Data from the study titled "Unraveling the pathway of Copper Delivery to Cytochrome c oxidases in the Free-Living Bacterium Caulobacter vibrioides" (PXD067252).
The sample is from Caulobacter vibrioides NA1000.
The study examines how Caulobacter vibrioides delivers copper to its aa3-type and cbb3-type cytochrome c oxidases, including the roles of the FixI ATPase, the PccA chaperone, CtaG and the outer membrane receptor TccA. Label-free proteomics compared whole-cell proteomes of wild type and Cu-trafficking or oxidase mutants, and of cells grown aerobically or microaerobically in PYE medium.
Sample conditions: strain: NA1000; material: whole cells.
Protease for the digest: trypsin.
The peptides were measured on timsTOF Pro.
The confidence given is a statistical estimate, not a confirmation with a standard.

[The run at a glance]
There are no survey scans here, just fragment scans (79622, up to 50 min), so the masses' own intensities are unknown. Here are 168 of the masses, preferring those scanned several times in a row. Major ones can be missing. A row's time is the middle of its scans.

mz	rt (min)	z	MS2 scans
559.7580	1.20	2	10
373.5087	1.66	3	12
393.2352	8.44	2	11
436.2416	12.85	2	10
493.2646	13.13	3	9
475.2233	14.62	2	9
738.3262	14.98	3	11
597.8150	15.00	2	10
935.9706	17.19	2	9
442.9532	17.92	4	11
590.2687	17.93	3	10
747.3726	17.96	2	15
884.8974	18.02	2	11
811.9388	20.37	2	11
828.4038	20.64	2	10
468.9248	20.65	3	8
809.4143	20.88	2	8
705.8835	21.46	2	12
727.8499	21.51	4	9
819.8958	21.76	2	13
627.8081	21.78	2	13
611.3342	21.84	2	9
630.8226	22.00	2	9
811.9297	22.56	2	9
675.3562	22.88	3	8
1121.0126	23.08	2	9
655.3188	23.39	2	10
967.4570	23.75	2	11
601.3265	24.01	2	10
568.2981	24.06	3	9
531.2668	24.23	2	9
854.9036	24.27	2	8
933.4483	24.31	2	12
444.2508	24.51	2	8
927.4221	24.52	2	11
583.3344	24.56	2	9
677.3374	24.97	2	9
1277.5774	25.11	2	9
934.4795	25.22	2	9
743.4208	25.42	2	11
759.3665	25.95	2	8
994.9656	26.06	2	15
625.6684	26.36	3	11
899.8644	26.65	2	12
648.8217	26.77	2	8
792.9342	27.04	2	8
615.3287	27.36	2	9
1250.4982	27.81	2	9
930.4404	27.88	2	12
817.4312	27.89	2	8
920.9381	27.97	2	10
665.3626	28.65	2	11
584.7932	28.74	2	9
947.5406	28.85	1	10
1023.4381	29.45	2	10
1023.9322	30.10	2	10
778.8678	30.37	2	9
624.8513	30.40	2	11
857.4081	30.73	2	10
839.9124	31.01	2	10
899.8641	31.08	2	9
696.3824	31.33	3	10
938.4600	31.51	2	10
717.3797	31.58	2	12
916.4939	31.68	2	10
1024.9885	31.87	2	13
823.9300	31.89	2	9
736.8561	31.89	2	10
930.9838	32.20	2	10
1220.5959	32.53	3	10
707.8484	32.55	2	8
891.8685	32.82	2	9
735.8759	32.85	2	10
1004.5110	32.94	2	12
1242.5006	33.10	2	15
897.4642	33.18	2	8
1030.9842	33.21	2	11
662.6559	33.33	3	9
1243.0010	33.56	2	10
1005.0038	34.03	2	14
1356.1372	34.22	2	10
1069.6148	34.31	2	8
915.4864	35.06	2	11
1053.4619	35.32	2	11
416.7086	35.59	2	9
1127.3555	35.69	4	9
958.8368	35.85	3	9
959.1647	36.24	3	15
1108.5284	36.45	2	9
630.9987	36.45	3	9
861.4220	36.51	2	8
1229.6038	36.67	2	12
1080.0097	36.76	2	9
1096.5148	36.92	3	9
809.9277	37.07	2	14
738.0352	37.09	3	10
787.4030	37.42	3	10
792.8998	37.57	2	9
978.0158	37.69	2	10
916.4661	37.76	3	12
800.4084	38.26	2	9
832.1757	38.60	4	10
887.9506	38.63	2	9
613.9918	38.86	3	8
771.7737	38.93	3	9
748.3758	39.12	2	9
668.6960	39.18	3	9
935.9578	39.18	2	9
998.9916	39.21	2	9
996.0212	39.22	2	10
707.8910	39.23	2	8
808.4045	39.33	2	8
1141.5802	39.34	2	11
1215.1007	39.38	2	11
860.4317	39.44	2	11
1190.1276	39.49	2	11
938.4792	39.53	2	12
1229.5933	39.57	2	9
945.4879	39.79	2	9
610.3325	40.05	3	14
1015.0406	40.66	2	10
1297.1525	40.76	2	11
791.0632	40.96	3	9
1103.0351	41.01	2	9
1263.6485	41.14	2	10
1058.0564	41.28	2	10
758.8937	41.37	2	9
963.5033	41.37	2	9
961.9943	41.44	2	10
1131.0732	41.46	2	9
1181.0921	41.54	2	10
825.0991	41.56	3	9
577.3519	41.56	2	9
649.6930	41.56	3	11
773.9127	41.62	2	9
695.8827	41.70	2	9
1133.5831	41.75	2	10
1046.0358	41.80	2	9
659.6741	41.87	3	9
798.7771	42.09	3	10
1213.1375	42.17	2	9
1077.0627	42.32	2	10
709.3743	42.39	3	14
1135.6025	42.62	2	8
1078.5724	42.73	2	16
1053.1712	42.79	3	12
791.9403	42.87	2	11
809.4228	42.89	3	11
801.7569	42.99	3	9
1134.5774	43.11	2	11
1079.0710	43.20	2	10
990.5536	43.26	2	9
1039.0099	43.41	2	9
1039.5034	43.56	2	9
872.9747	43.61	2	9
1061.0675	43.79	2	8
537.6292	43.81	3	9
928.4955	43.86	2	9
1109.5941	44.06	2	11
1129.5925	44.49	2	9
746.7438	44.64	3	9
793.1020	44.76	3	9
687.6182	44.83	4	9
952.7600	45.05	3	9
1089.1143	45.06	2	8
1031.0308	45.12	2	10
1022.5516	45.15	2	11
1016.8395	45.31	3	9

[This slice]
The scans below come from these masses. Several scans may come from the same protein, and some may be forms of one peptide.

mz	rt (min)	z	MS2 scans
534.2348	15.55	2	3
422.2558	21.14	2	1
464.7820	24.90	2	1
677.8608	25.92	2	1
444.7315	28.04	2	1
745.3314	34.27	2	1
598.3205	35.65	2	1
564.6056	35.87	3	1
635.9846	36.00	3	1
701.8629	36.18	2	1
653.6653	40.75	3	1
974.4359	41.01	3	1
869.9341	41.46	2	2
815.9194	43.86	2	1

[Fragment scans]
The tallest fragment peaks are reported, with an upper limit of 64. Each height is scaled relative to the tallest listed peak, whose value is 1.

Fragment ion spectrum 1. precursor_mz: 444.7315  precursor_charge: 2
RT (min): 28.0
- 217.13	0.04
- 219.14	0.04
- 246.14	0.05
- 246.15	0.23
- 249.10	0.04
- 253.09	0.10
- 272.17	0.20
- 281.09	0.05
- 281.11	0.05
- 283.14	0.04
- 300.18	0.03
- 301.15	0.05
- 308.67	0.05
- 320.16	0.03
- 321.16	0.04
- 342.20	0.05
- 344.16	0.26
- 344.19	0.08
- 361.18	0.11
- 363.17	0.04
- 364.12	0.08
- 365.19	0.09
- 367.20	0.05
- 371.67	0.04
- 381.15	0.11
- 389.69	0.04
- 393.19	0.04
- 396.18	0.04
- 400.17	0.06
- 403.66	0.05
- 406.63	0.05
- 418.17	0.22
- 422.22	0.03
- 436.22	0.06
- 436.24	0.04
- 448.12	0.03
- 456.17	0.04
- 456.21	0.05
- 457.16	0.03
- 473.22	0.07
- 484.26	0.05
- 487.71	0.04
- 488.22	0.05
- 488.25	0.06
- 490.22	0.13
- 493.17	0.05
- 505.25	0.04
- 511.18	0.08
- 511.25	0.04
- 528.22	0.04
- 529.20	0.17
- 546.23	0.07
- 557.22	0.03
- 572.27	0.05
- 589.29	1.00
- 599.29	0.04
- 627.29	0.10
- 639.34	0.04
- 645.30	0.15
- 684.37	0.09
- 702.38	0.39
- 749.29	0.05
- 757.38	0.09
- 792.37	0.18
Peak annotations: a2 (272.17); int(IVE) (342.20); y3-NH3 (344.16); y3 (361.18); precursor-NH3²⁺ (436.22); y4 (490.22); y5-NH3 (572.27); y5 (589.29); y6-H2O (684.37); y6 (702.38)
Candidate peptides:
#1 WIVEDAR (0.98)
Source protein: Methyltransferase (CCNA_01246, A0A0H3C7H4)

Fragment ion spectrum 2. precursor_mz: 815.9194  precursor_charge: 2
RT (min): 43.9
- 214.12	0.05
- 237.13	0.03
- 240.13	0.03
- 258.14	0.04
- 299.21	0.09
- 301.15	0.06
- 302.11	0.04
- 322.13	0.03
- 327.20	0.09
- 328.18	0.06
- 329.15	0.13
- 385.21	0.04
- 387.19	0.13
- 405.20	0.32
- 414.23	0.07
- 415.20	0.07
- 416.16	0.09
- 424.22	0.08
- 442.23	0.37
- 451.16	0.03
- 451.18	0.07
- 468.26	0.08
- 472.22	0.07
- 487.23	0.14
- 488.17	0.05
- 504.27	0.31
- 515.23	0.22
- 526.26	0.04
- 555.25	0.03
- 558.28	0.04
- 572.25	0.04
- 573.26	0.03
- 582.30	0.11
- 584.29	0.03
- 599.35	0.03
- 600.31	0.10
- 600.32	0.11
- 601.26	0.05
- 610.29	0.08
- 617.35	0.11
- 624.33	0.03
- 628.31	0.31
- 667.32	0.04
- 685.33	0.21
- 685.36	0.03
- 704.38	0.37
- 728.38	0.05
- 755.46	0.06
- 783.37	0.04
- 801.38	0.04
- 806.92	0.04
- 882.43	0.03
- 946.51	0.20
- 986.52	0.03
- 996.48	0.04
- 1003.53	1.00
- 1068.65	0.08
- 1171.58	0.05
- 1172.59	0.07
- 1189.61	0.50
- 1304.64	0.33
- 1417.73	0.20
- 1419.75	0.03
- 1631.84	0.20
Peak annotations: b3 (214.12); y2-H2O (258.14); a4 (299.21); int(DW) (302.11); b4 (327.20); int(GVID) (385.21); y3-H2O (387.19); y3 (405.20); a5 (414.23); int(IDW) (415.20); b5-H2O (424.22); b5 (442.23); int(IDWG) (472.22); int(DWGE) (488.17); y4 (504.27); y5-H2O (599.35); a6 (600.32); y5 (617.35); b6 (628.31); b7-H2O (667.32); b7 (685.33); y6 (704.38); precursor-H2O²⁺ (806.92); y8 (946.51); b10-H2O (996.48); y9 (1003.53); y10-NH3 (1172.59); y10 (1189.61); y11 (1304.64); y12 (1417.73)
Candidate peptides:
#1 GGVIDWGELSLVEEK (0.99)
Source protein: Methyltransferase (CCNA_01246, A0A0H3C7H4)

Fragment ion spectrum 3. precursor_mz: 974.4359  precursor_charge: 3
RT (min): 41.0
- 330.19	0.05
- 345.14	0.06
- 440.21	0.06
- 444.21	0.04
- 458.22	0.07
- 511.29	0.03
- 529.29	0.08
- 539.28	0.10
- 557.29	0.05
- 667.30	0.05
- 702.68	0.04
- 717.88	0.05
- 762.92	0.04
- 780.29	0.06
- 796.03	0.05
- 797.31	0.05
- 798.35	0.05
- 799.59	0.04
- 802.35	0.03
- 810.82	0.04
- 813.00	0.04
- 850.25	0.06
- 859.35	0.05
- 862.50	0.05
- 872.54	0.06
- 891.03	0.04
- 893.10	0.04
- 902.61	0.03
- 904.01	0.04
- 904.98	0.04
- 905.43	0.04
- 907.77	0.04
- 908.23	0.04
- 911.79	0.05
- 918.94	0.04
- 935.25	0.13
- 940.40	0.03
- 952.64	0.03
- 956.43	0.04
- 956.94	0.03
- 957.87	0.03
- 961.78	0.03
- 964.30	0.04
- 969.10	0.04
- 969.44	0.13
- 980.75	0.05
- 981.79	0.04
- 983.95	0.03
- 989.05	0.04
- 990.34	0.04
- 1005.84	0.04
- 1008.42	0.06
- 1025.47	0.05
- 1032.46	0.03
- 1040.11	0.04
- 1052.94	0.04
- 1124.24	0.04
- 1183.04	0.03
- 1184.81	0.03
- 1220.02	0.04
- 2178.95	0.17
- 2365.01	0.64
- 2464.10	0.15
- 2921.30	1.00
Peak annotations: b4-H2O (440.21); b4 (458.22); b5-H2O (539.28); b5 (557.29); b9-H2O (1025.47); y18²⁺ (1032.46); y19 (2178.95); y20 (2365.01); y21 (2464.10); precursor (2921.30)
Candidate peptides:
#1 LDQTVWDNADAVFDPTDEDEAGRWR (0.60)
Source protein: Methyltransferase (CCNA_01246, A0A0H3C7H4), if the peptide is right

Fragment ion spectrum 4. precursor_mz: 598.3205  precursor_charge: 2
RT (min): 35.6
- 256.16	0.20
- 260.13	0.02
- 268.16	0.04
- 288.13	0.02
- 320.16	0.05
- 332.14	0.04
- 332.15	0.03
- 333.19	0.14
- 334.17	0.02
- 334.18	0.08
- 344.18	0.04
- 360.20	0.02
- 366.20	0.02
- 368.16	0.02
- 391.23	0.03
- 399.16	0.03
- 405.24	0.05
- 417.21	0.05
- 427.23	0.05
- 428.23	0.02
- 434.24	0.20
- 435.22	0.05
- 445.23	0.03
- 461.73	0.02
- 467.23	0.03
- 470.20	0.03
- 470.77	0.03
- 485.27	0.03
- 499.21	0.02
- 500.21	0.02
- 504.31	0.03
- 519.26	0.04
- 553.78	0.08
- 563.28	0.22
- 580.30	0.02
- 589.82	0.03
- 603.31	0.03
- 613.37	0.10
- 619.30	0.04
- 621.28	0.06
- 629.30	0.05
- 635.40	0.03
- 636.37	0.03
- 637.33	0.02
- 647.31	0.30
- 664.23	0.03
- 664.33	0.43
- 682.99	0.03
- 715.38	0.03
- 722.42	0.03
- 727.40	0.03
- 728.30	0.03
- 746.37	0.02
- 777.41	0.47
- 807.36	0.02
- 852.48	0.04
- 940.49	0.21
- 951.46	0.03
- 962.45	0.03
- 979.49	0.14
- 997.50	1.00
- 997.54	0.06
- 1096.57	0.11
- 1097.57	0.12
Peak annotations: b3 (256.16); int(TET) (332.14); y2 (333.19); int(GYL) (334.18); int(LTE) (344.18); y3-NH3 (417.21); y3 (434.24); int(GYLT) (435.22); int(LTET) (445.23); y7-H2O²⁺ (461.73); y4 (563.28); y5-NH3 (647.31); y5 (664.33); y6 (777.41); y8-H2O (979.49); y8 (997.50); y9 (1096.57); y9+i (1097.57)
Candidate peptides:
#1 VVGYLTETWK (0.99)
Source protein: Zinc dependent phospholipase C/S1-P1 nuclease-family protein (CCNA_01183, A0A0H3C6P5)

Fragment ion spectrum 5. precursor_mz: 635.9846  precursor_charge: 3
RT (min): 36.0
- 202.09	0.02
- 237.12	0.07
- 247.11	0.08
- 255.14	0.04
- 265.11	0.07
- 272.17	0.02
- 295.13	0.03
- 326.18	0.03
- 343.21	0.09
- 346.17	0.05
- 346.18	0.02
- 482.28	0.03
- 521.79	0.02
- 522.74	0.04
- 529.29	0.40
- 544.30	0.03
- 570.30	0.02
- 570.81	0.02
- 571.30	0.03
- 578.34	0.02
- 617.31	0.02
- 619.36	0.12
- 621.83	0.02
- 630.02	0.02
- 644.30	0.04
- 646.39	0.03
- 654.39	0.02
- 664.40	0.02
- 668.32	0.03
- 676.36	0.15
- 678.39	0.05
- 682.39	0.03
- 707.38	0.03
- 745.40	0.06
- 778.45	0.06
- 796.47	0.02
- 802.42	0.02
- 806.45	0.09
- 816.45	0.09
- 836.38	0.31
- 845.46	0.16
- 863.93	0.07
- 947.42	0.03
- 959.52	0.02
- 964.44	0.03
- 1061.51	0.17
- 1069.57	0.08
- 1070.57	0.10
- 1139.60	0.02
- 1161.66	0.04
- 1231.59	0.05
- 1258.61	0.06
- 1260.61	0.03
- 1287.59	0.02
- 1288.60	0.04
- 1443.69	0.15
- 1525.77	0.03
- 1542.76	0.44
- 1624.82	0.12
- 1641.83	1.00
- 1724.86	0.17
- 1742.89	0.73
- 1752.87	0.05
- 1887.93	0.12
Peak annotations: a2 (237.12); b2-H2O (247.11); y2-NH3 (255.14); b2 (265.11); y2 (272.17); y3-NH3 (326.18); y3 (343.21); b3-H2O (346.18); int(VRPE) (482.28); y8-NH3²⁺ (522.74); y4 (529.29); b5 (619.36); y10²⁺ (644.30); y5 (676.36); y6 (836.38); b7 (845.46); y7-NH3 (947.42); y7 (964.44); y8 (1061.51); b9 (1070.57); y10 (1287.59); y11 (1443.69); y12 (1542.76); y13-NH3 (1624.82); y13 (1641.83); y14-H2O (1724.86); y14 (1742.89)
Candidate peptides:
#1 YTVVRPEPQC(cam)FWAPR (0.99)
Source protein: Methyltransferase (CCNA_01246, A0A0H3C7H4)

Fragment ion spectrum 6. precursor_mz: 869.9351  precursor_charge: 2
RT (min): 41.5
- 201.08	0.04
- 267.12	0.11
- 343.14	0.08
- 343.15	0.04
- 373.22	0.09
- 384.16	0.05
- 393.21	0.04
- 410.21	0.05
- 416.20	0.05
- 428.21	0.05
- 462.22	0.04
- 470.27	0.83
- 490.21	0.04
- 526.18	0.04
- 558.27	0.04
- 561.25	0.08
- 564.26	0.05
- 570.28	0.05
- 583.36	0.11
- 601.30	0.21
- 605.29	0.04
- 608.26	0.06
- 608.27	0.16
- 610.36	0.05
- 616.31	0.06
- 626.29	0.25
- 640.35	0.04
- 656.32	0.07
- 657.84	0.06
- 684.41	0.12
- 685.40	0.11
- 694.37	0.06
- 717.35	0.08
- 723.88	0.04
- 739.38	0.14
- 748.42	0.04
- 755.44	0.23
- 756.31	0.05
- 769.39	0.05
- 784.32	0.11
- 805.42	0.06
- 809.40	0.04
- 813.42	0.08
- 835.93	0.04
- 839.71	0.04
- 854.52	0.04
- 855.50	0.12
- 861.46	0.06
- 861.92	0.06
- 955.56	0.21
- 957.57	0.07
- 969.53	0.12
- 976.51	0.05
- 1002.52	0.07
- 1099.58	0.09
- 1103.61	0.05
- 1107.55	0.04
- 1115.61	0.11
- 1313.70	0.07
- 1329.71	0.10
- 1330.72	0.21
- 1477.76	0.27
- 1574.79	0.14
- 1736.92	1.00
Peak annotations: a2 (267.12); y3 (373.22); y4 (470.27); y5 (583.36); y6 (684.41); y13²⁺ (694.37); y7 (755.44); b7 (784.32); y8 (854.52); y9 (955.56); y12-NH3 (1313.70); y12 (1330.72)
Candidate peptides:
#1 MYGGPMFTVATLPPTR (0.99)
Source protein: Zinc dependent phospholipase C/S1-P1 nuclease-family protein (CCNA_01183, A0A0H3C6P5)

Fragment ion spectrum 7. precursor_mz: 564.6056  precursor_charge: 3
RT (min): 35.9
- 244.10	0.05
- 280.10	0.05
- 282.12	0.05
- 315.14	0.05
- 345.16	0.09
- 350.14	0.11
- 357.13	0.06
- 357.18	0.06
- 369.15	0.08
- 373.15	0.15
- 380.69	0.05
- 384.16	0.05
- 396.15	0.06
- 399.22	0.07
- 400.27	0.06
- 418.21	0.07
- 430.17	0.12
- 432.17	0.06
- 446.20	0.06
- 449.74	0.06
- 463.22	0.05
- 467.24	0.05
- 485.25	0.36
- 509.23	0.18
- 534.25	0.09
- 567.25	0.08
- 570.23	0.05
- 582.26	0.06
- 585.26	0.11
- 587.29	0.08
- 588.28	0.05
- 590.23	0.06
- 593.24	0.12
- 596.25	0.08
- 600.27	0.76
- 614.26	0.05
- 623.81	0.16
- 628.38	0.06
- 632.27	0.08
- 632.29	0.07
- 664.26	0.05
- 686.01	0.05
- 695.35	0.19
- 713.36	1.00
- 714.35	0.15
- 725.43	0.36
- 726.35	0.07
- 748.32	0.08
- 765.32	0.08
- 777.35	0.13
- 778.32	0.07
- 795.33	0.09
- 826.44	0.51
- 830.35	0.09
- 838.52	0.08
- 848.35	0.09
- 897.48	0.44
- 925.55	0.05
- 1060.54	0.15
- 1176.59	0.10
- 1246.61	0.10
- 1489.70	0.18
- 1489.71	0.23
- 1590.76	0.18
Peak annotations: int(GWA) (315.14); int(ADY) (350.14); y7²⁺ (357.18); int(WAD) (373.15); a4 (418.21); int(GWAD) (430.17); b4 (446.20); int(DYAL) (463.22); y5-H2O (467.24); y5 (485.25); y6-H2O (582.26); y11²⁺ (588.28); y6 (600.27); b6-H2O (614.26); y12²⁺ (623.81); b6 (632.27); y7-H2O (695.35); y7 (713.36); b7 (795.33); y8 (826.44); b8-H2O (848.35); y9 (897.48); y10 (1060.54); y12 (1246.61); y14 (1489.71); y15 (1590.76)
Candidate peptides:
#1 TTGWADYALLDSGHGK (0.99)
Source protein: Methyltransferase (CCNA_01246, A0A0H3C7H4)

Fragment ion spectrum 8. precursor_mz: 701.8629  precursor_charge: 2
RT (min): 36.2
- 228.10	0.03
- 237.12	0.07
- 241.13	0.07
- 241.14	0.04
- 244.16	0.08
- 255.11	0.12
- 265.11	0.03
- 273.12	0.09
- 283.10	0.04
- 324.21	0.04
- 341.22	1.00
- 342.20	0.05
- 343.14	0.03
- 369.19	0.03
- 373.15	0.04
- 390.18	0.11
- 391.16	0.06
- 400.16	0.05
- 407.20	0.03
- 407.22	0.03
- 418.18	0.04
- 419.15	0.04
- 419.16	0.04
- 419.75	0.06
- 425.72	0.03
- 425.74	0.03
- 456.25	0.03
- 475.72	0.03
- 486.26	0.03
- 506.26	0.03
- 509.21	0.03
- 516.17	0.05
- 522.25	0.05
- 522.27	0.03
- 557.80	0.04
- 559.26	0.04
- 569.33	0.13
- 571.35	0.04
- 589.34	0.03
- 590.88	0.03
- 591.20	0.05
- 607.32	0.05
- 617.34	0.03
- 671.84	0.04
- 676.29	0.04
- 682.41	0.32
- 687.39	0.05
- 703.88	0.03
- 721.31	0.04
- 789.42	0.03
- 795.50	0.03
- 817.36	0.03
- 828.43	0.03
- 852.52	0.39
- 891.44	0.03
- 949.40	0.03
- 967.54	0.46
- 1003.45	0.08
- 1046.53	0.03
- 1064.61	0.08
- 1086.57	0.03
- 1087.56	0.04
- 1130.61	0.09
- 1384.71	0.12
Peak annotations: y2 (244.16); b3-H2O (255.11); b3 (273.12); y3 (341.22); int(ILD) (342.20); b4-H2O (418.18); b4-NH3 (419.16); y4 (456.25); y5 (569.33); b6-NH3 (591.20); y11-H2O²⁺ (607.32); y6 (682.41); b7 (721.31); y7 (795.50); b8-NH3 (817.36); y8 (852.52); y9 (967.54); y10 (1130.61)
Candidate peptides:
#1 GNTYDGIILDPPK (0.99)
Source protein: Methyltransferase (CCNA_01246, A0A0H3C7H4)

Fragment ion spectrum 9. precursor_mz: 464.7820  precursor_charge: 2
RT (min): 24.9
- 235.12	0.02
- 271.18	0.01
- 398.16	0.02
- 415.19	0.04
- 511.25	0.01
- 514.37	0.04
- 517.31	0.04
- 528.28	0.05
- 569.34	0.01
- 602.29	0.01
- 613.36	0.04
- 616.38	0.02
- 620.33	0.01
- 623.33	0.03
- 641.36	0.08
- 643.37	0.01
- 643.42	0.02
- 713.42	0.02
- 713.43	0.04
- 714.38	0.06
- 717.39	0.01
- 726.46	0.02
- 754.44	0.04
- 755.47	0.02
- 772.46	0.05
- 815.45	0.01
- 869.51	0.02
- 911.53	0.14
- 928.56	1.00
Peak annotations: y2-NH3 (271.18); b3-NH3 (398.16); b3 (415.19); b4-NH3 (511.25); y4 (514.37); b4 (528.28); a5 (613.36); b5 (641.36); a6 (726.46); b6 (754.44); y6 (772.46); precursor (928.56)
Candidate peptides:
#1 REELLLR (0.99)
Source protein: Zinc dependent phospholipase C/S1-P1 nuclease-family protein (CCNA_01183, A0A0H3C6P5)

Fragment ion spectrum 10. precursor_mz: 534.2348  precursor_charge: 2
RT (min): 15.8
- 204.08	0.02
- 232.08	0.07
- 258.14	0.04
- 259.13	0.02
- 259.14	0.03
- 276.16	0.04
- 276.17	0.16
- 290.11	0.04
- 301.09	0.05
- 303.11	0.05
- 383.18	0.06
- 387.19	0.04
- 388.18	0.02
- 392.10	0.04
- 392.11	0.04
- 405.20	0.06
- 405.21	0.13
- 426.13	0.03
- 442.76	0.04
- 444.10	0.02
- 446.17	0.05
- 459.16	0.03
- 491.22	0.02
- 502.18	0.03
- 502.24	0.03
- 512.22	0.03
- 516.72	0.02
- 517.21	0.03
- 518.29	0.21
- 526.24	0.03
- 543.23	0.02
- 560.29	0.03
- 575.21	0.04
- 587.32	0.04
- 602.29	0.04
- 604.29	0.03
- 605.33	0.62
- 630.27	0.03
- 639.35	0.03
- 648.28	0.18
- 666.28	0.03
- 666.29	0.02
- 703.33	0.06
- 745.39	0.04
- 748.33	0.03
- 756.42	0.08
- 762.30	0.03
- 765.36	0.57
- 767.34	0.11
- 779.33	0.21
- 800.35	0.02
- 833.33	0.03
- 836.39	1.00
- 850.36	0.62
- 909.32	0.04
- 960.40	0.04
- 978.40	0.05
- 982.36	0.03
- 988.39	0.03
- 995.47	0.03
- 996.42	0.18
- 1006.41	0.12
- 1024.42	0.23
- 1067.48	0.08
Peak annotations: b2 (232.08); y2-NH3 (259.14); y2 (276.17); b3 (303.11); y6²⁺ (383.18); y3-NH3 (388.18); int(C(cam)AC(cam)) (392.10); y3 (405.21); y4 (518.29); y5-H2O (587.32); y5 (605.33); y6-NH3 (748.33); y6 (765.36); y7 (836.39); y8 (996.42)
Candidate peptides:
#1 AC(cam)AC(cam)SIETR (0.99)
Source protein: Zinc dependent phospholipase C/S1-P1 nuclease-family protein (CCNA_01183, A0A0H3C6P5)
Probably co-isolated: SMAMNEEEK, charge 2, m/z 534.72; its peaks: y2 (276.16); b3 (290.11); y5 (648.28); y6 (779.33); y7 (850.36)

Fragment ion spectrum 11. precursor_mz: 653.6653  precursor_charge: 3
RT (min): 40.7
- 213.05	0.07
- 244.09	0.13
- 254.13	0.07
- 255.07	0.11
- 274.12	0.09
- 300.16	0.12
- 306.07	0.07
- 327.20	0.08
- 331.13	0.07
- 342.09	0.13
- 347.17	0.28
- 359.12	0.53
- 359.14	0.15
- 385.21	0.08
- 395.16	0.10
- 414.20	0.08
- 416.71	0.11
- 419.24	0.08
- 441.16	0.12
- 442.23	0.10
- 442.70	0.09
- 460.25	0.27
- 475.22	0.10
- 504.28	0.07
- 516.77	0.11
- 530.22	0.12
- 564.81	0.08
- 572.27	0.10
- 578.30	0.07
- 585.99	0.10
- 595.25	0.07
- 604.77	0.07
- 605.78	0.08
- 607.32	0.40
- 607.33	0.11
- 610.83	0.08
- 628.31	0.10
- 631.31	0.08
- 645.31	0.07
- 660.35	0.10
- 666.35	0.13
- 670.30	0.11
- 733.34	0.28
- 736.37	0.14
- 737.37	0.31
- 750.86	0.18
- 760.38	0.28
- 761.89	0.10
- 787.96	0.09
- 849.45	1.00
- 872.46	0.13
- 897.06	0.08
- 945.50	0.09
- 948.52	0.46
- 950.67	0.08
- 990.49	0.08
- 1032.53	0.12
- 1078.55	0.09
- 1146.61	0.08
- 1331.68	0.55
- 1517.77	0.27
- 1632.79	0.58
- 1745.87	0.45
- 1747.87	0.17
Relative to scan 2, the neutral mass is about 328.15 Da heavier. Shared peaks include scan 2's b4, b5 and b6. Shifted by that mass: that scan's y3 to 733.34 (y6 here), y5 to 945.50 (y8 here), y6 to 1032.53 (y9 here), y9 to 1331.68 (y12 here), y10 to 1517.77 (y13 here).
Peak annotations: int(GEL) (300.16); b4 (327.20); y3 (347.17); int(DWG) (359.14); int(GVID) (385.21); y7²⁺ (416.71); b5 (442.23); y9²⁺ (516.77); b6 (628.31); y12²⁺ (666.35); y6 (733.34); y13-NH3²⁺ (750.86); y8 (945.50); y9 (1032.53); y12 (1331.68); y13 (1517.77); y14 (1632.79); y15 (1745.87)
Candidate peptides:
#1 GGVIDWGELSLVEEKGDR (0.99)
Source protein: Methyltransferase (CCNA_01246, A0A0H3C7H4)
Probably co-isolated: DNEVLEFIGDR, charge 2, m/z 653.82; its peaks: b3 (359.12); y4 (460.25); y5 (607.32); y6 (736.37); y7 (849.45); y8 (948.52)

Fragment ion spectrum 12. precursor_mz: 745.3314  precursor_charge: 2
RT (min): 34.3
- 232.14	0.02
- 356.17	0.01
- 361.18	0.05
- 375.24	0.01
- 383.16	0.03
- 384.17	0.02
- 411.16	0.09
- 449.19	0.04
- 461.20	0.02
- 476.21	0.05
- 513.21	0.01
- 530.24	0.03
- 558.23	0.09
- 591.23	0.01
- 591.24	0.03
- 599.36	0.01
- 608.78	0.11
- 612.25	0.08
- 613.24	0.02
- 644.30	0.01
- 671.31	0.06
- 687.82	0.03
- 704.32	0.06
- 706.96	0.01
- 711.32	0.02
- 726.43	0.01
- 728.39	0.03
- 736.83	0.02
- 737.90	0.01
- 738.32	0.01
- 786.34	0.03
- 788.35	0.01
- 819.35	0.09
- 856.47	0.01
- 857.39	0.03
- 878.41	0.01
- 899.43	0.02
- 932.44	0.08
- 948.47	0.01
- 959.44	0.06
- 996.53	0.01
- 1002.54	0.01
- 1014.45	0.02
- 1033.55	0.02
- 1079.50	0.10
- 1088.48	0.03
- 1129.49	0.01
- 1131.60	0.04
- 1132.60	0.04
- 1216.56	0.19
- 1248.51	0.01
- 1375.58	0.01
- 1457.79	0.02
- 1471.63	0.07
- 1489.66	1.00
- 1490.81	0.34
Peak annotations: y2 (232.14); int(AHF) (356.17); y3 (361.18); b4 (411.16); y4 (476.21); a5 (530.24); b5 (558.23); y5 (591.24); y10²⁺ (608.78); y11²⁺ (644.30); b6 (671.31); y12²⁺ (687.82); y6 (704.32); precursor-NH3²⁺ (736.83); b7 (786.34); y7 (819.35); b8 (899.43); y8 (932.44); b9 (1014.45); y9 (1079.50); b10 (1129.49); y10 (1216.56); precursor (1489.66)
Candidate peptides:
#1 DSAHFLDLDDEGR (0.99)
Source protein: Zinc dependent phospholipase C/S1-P1 nuclease-family protein (CCNA_01183, A0A0H3C6P5)

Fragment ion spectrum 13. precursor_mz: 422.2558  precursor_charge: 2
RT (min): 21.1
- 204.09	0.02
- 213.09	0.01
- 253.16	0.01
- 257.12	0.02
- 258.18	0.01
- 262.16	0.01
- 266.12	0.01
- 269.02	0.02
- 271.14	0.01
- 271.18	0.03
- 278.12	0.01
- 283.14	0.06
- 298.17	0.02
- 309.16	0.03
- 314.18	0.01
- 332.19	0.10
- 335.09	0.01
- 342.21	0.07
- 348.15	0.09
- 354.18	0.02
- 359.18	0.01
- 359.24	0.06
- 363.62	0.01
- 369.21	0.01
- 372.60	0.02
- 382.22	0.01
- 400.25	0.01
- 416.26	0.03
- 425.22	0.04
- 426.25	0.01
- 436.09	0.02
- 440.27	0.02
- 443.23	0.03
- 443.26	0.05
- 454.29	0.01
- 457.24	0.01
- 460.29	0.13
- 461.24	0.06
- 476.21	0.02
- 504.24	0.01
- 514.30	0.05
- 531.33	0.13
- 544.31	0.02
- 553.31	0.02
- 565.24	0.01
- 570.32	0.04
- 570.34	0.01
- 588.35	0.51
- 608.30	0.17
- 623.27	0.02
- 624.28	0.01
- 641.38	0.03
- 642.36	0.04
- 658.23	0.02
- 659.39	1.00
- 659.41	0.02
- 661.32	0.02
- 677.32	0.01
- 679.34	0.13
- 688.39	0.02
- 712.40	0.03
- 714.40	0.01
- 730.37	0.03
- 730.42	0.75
Peak annotations: int(AAGA) (271.14); y2-NH3 (271.18); y3-NH3 (342.21); y3 (359.24); y4-NH3 (443.26); y4 (460.29); y5-NH3 (514.30); y5 (531.33); y6-H2O (570.34); y6 (588.35); y7-H2O (641.38); y7-NH3 (642.36); y7 (659.39); y8-H2O (712.40); y8 (730.42)
Candidate peptides:
#1 IAAGATALR (0.99)
Source protein: Zinc dependent phospholipase C/S1-P1 nuclease-family protein (CCNA_01183, A0A0H3C6P5)
Probably co-isolated: YAFEAGGK, charge 2, m/z 421.70; its peaks: y4 (332.19); y5 (461.24); y6 (608.30); y7 (679.34)

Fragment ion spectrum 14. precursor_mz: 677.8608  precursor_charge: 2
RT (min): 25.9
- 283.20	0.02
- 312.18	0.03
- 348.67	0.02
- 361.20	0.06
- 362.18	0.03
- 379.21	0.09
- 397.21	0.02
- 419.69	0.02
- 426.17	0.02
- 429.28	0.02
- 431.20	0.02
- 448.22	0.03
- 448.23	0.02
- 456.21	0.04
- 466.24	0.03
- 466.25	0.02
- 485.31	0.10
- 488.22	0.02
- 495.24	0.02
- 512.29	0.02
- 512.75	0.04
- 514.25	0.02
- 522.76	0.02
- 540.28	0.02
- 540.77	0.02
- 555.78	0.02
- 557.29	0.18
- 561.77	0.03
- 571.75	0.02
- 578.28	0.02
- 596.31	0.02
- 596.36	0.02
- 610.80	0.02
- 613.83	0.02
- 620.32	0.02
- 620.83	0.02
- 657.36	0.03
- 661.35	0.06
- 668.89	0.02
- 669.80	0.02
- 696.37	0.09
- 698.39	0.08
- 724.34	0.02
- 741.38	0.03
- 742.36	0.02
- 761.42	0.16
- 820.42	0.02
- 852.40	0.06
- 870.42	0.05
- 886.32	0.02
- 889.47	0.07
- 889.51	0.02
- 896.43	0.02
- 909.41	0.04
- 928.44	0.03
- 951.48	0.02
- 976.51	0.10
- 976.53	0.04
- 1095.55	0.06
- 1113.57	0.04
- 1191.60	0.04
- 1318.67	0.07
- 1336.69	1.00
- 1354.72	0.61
Peak annotations: b3-H2O (361.20); b3-NH3 (362.18); b3 (379.21); int(EGPL) (397.21); int(FEGP) (431.20); b4-H2O (448.23); b4 (466.24); y5 (485.31); b9²⁺ (512.75); y10²⁺ (557.29); y11²⁺ (613.83); b6-NH3 (724.34); b6 (741.38); y7 (761.42); b7-H2O (852.40); b7 (870.42); y8 (889.47); b8-H2O (909.41); y9 (976.51); y10-H2O (1095.55); y10 (1113.57); b11-NH3 (1191.60); precursor (1354.72)
Candidate peptides:
#1 QIHSQFEGPLAK (0.99)
Source protein: Zinc dependent phospholipase C/S1-P1 nuclease-family protein (CCNA_01183, A0A0H3C6P5)

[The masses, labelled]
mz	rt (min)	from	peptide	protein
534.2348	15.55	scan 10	AC(cam)AC(cam)SIETR	Zinc dependent phospholipase C/S1-P1 nuclease-family protein (A0A0H3C6P5)
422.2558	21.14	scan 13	IAAGATALR	Zinc dependent phospholipase C/S1-P1 nuclease-family protein (A0A0H3C6P5)
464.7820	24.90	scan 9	REELLLR	Zinc dependent phospholipase C/S1-P1 nuclease-family protein (A0A0H3C6P5)
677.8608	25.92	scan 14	QIHSQFEGPLAK	Zinc dependent phospholipase C/S1-P1 nuclease-family protein (A0A0H3C6P5)
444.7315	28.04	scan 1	WIVEDAR	Methyltransferase (A0A0H3C7H4)
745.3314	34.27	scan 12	DSAHFLDLDDEGR	Zinc dependent phospholipase C/S1-P1 nuclease-family protein (A0A0H3C6P5)
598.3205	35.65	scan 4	VVGYLTETWK	Zinc dependent phospholipase C/S1-P1 nuclease-family protein (A0A0H3C6P5)
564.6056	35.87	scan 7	TTGWADYALLDSGHGK	Methyltransferase (A0A0H3C7H4)
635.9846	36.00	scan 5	YTVVRPEPQC(cam)FWAPR	Methyltransferase (A0A0H3C7H4)
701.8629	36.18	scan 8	GNTYDGIILDPPK	Methyltransferase (A0A0H3C7H4)
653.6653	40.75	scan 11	GGVIDWGELSLVEEKGDR	Methyltransferase (A0A0H3C7H4)
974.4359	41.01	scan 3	LDQTVWDNADAVFDPTDEDEAGRWR (uncertain)	Methyltransferase (A0A0H3C7H4), if the peptide is right
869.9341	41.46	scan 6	MYGGPMFTVATLPPTR	Zinc dependent phospholipase C/S1-P1 nuclease-family protein (A0A0H3C6P5)
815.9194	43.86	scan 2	GGVIDWGELSLVEEK	Methyltransferase (A0A0H3C7H4)

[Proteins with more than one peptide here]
- Scans 1, 2, 5, 7, 8 and 11: 6 peptides of Methyltransferase (CCNA_01246, A0A0H3C7H4). These scans cover residues 14-29, 37-51, 184-190, 200-212 and 272-289 of its 303 residues. Scan 3 may belong here too.
- Scans 4, 6, 9, 10, 12, 13 and 14: 7 peptides of Zinc dependent phospholipase C/S1-P1 nuclease-family protein (CCNA_01183, A0A0H3C6P5). These scans cover residues 81-109, 173-179, 218-229, 246-264 and 293-301 of its 342 residues.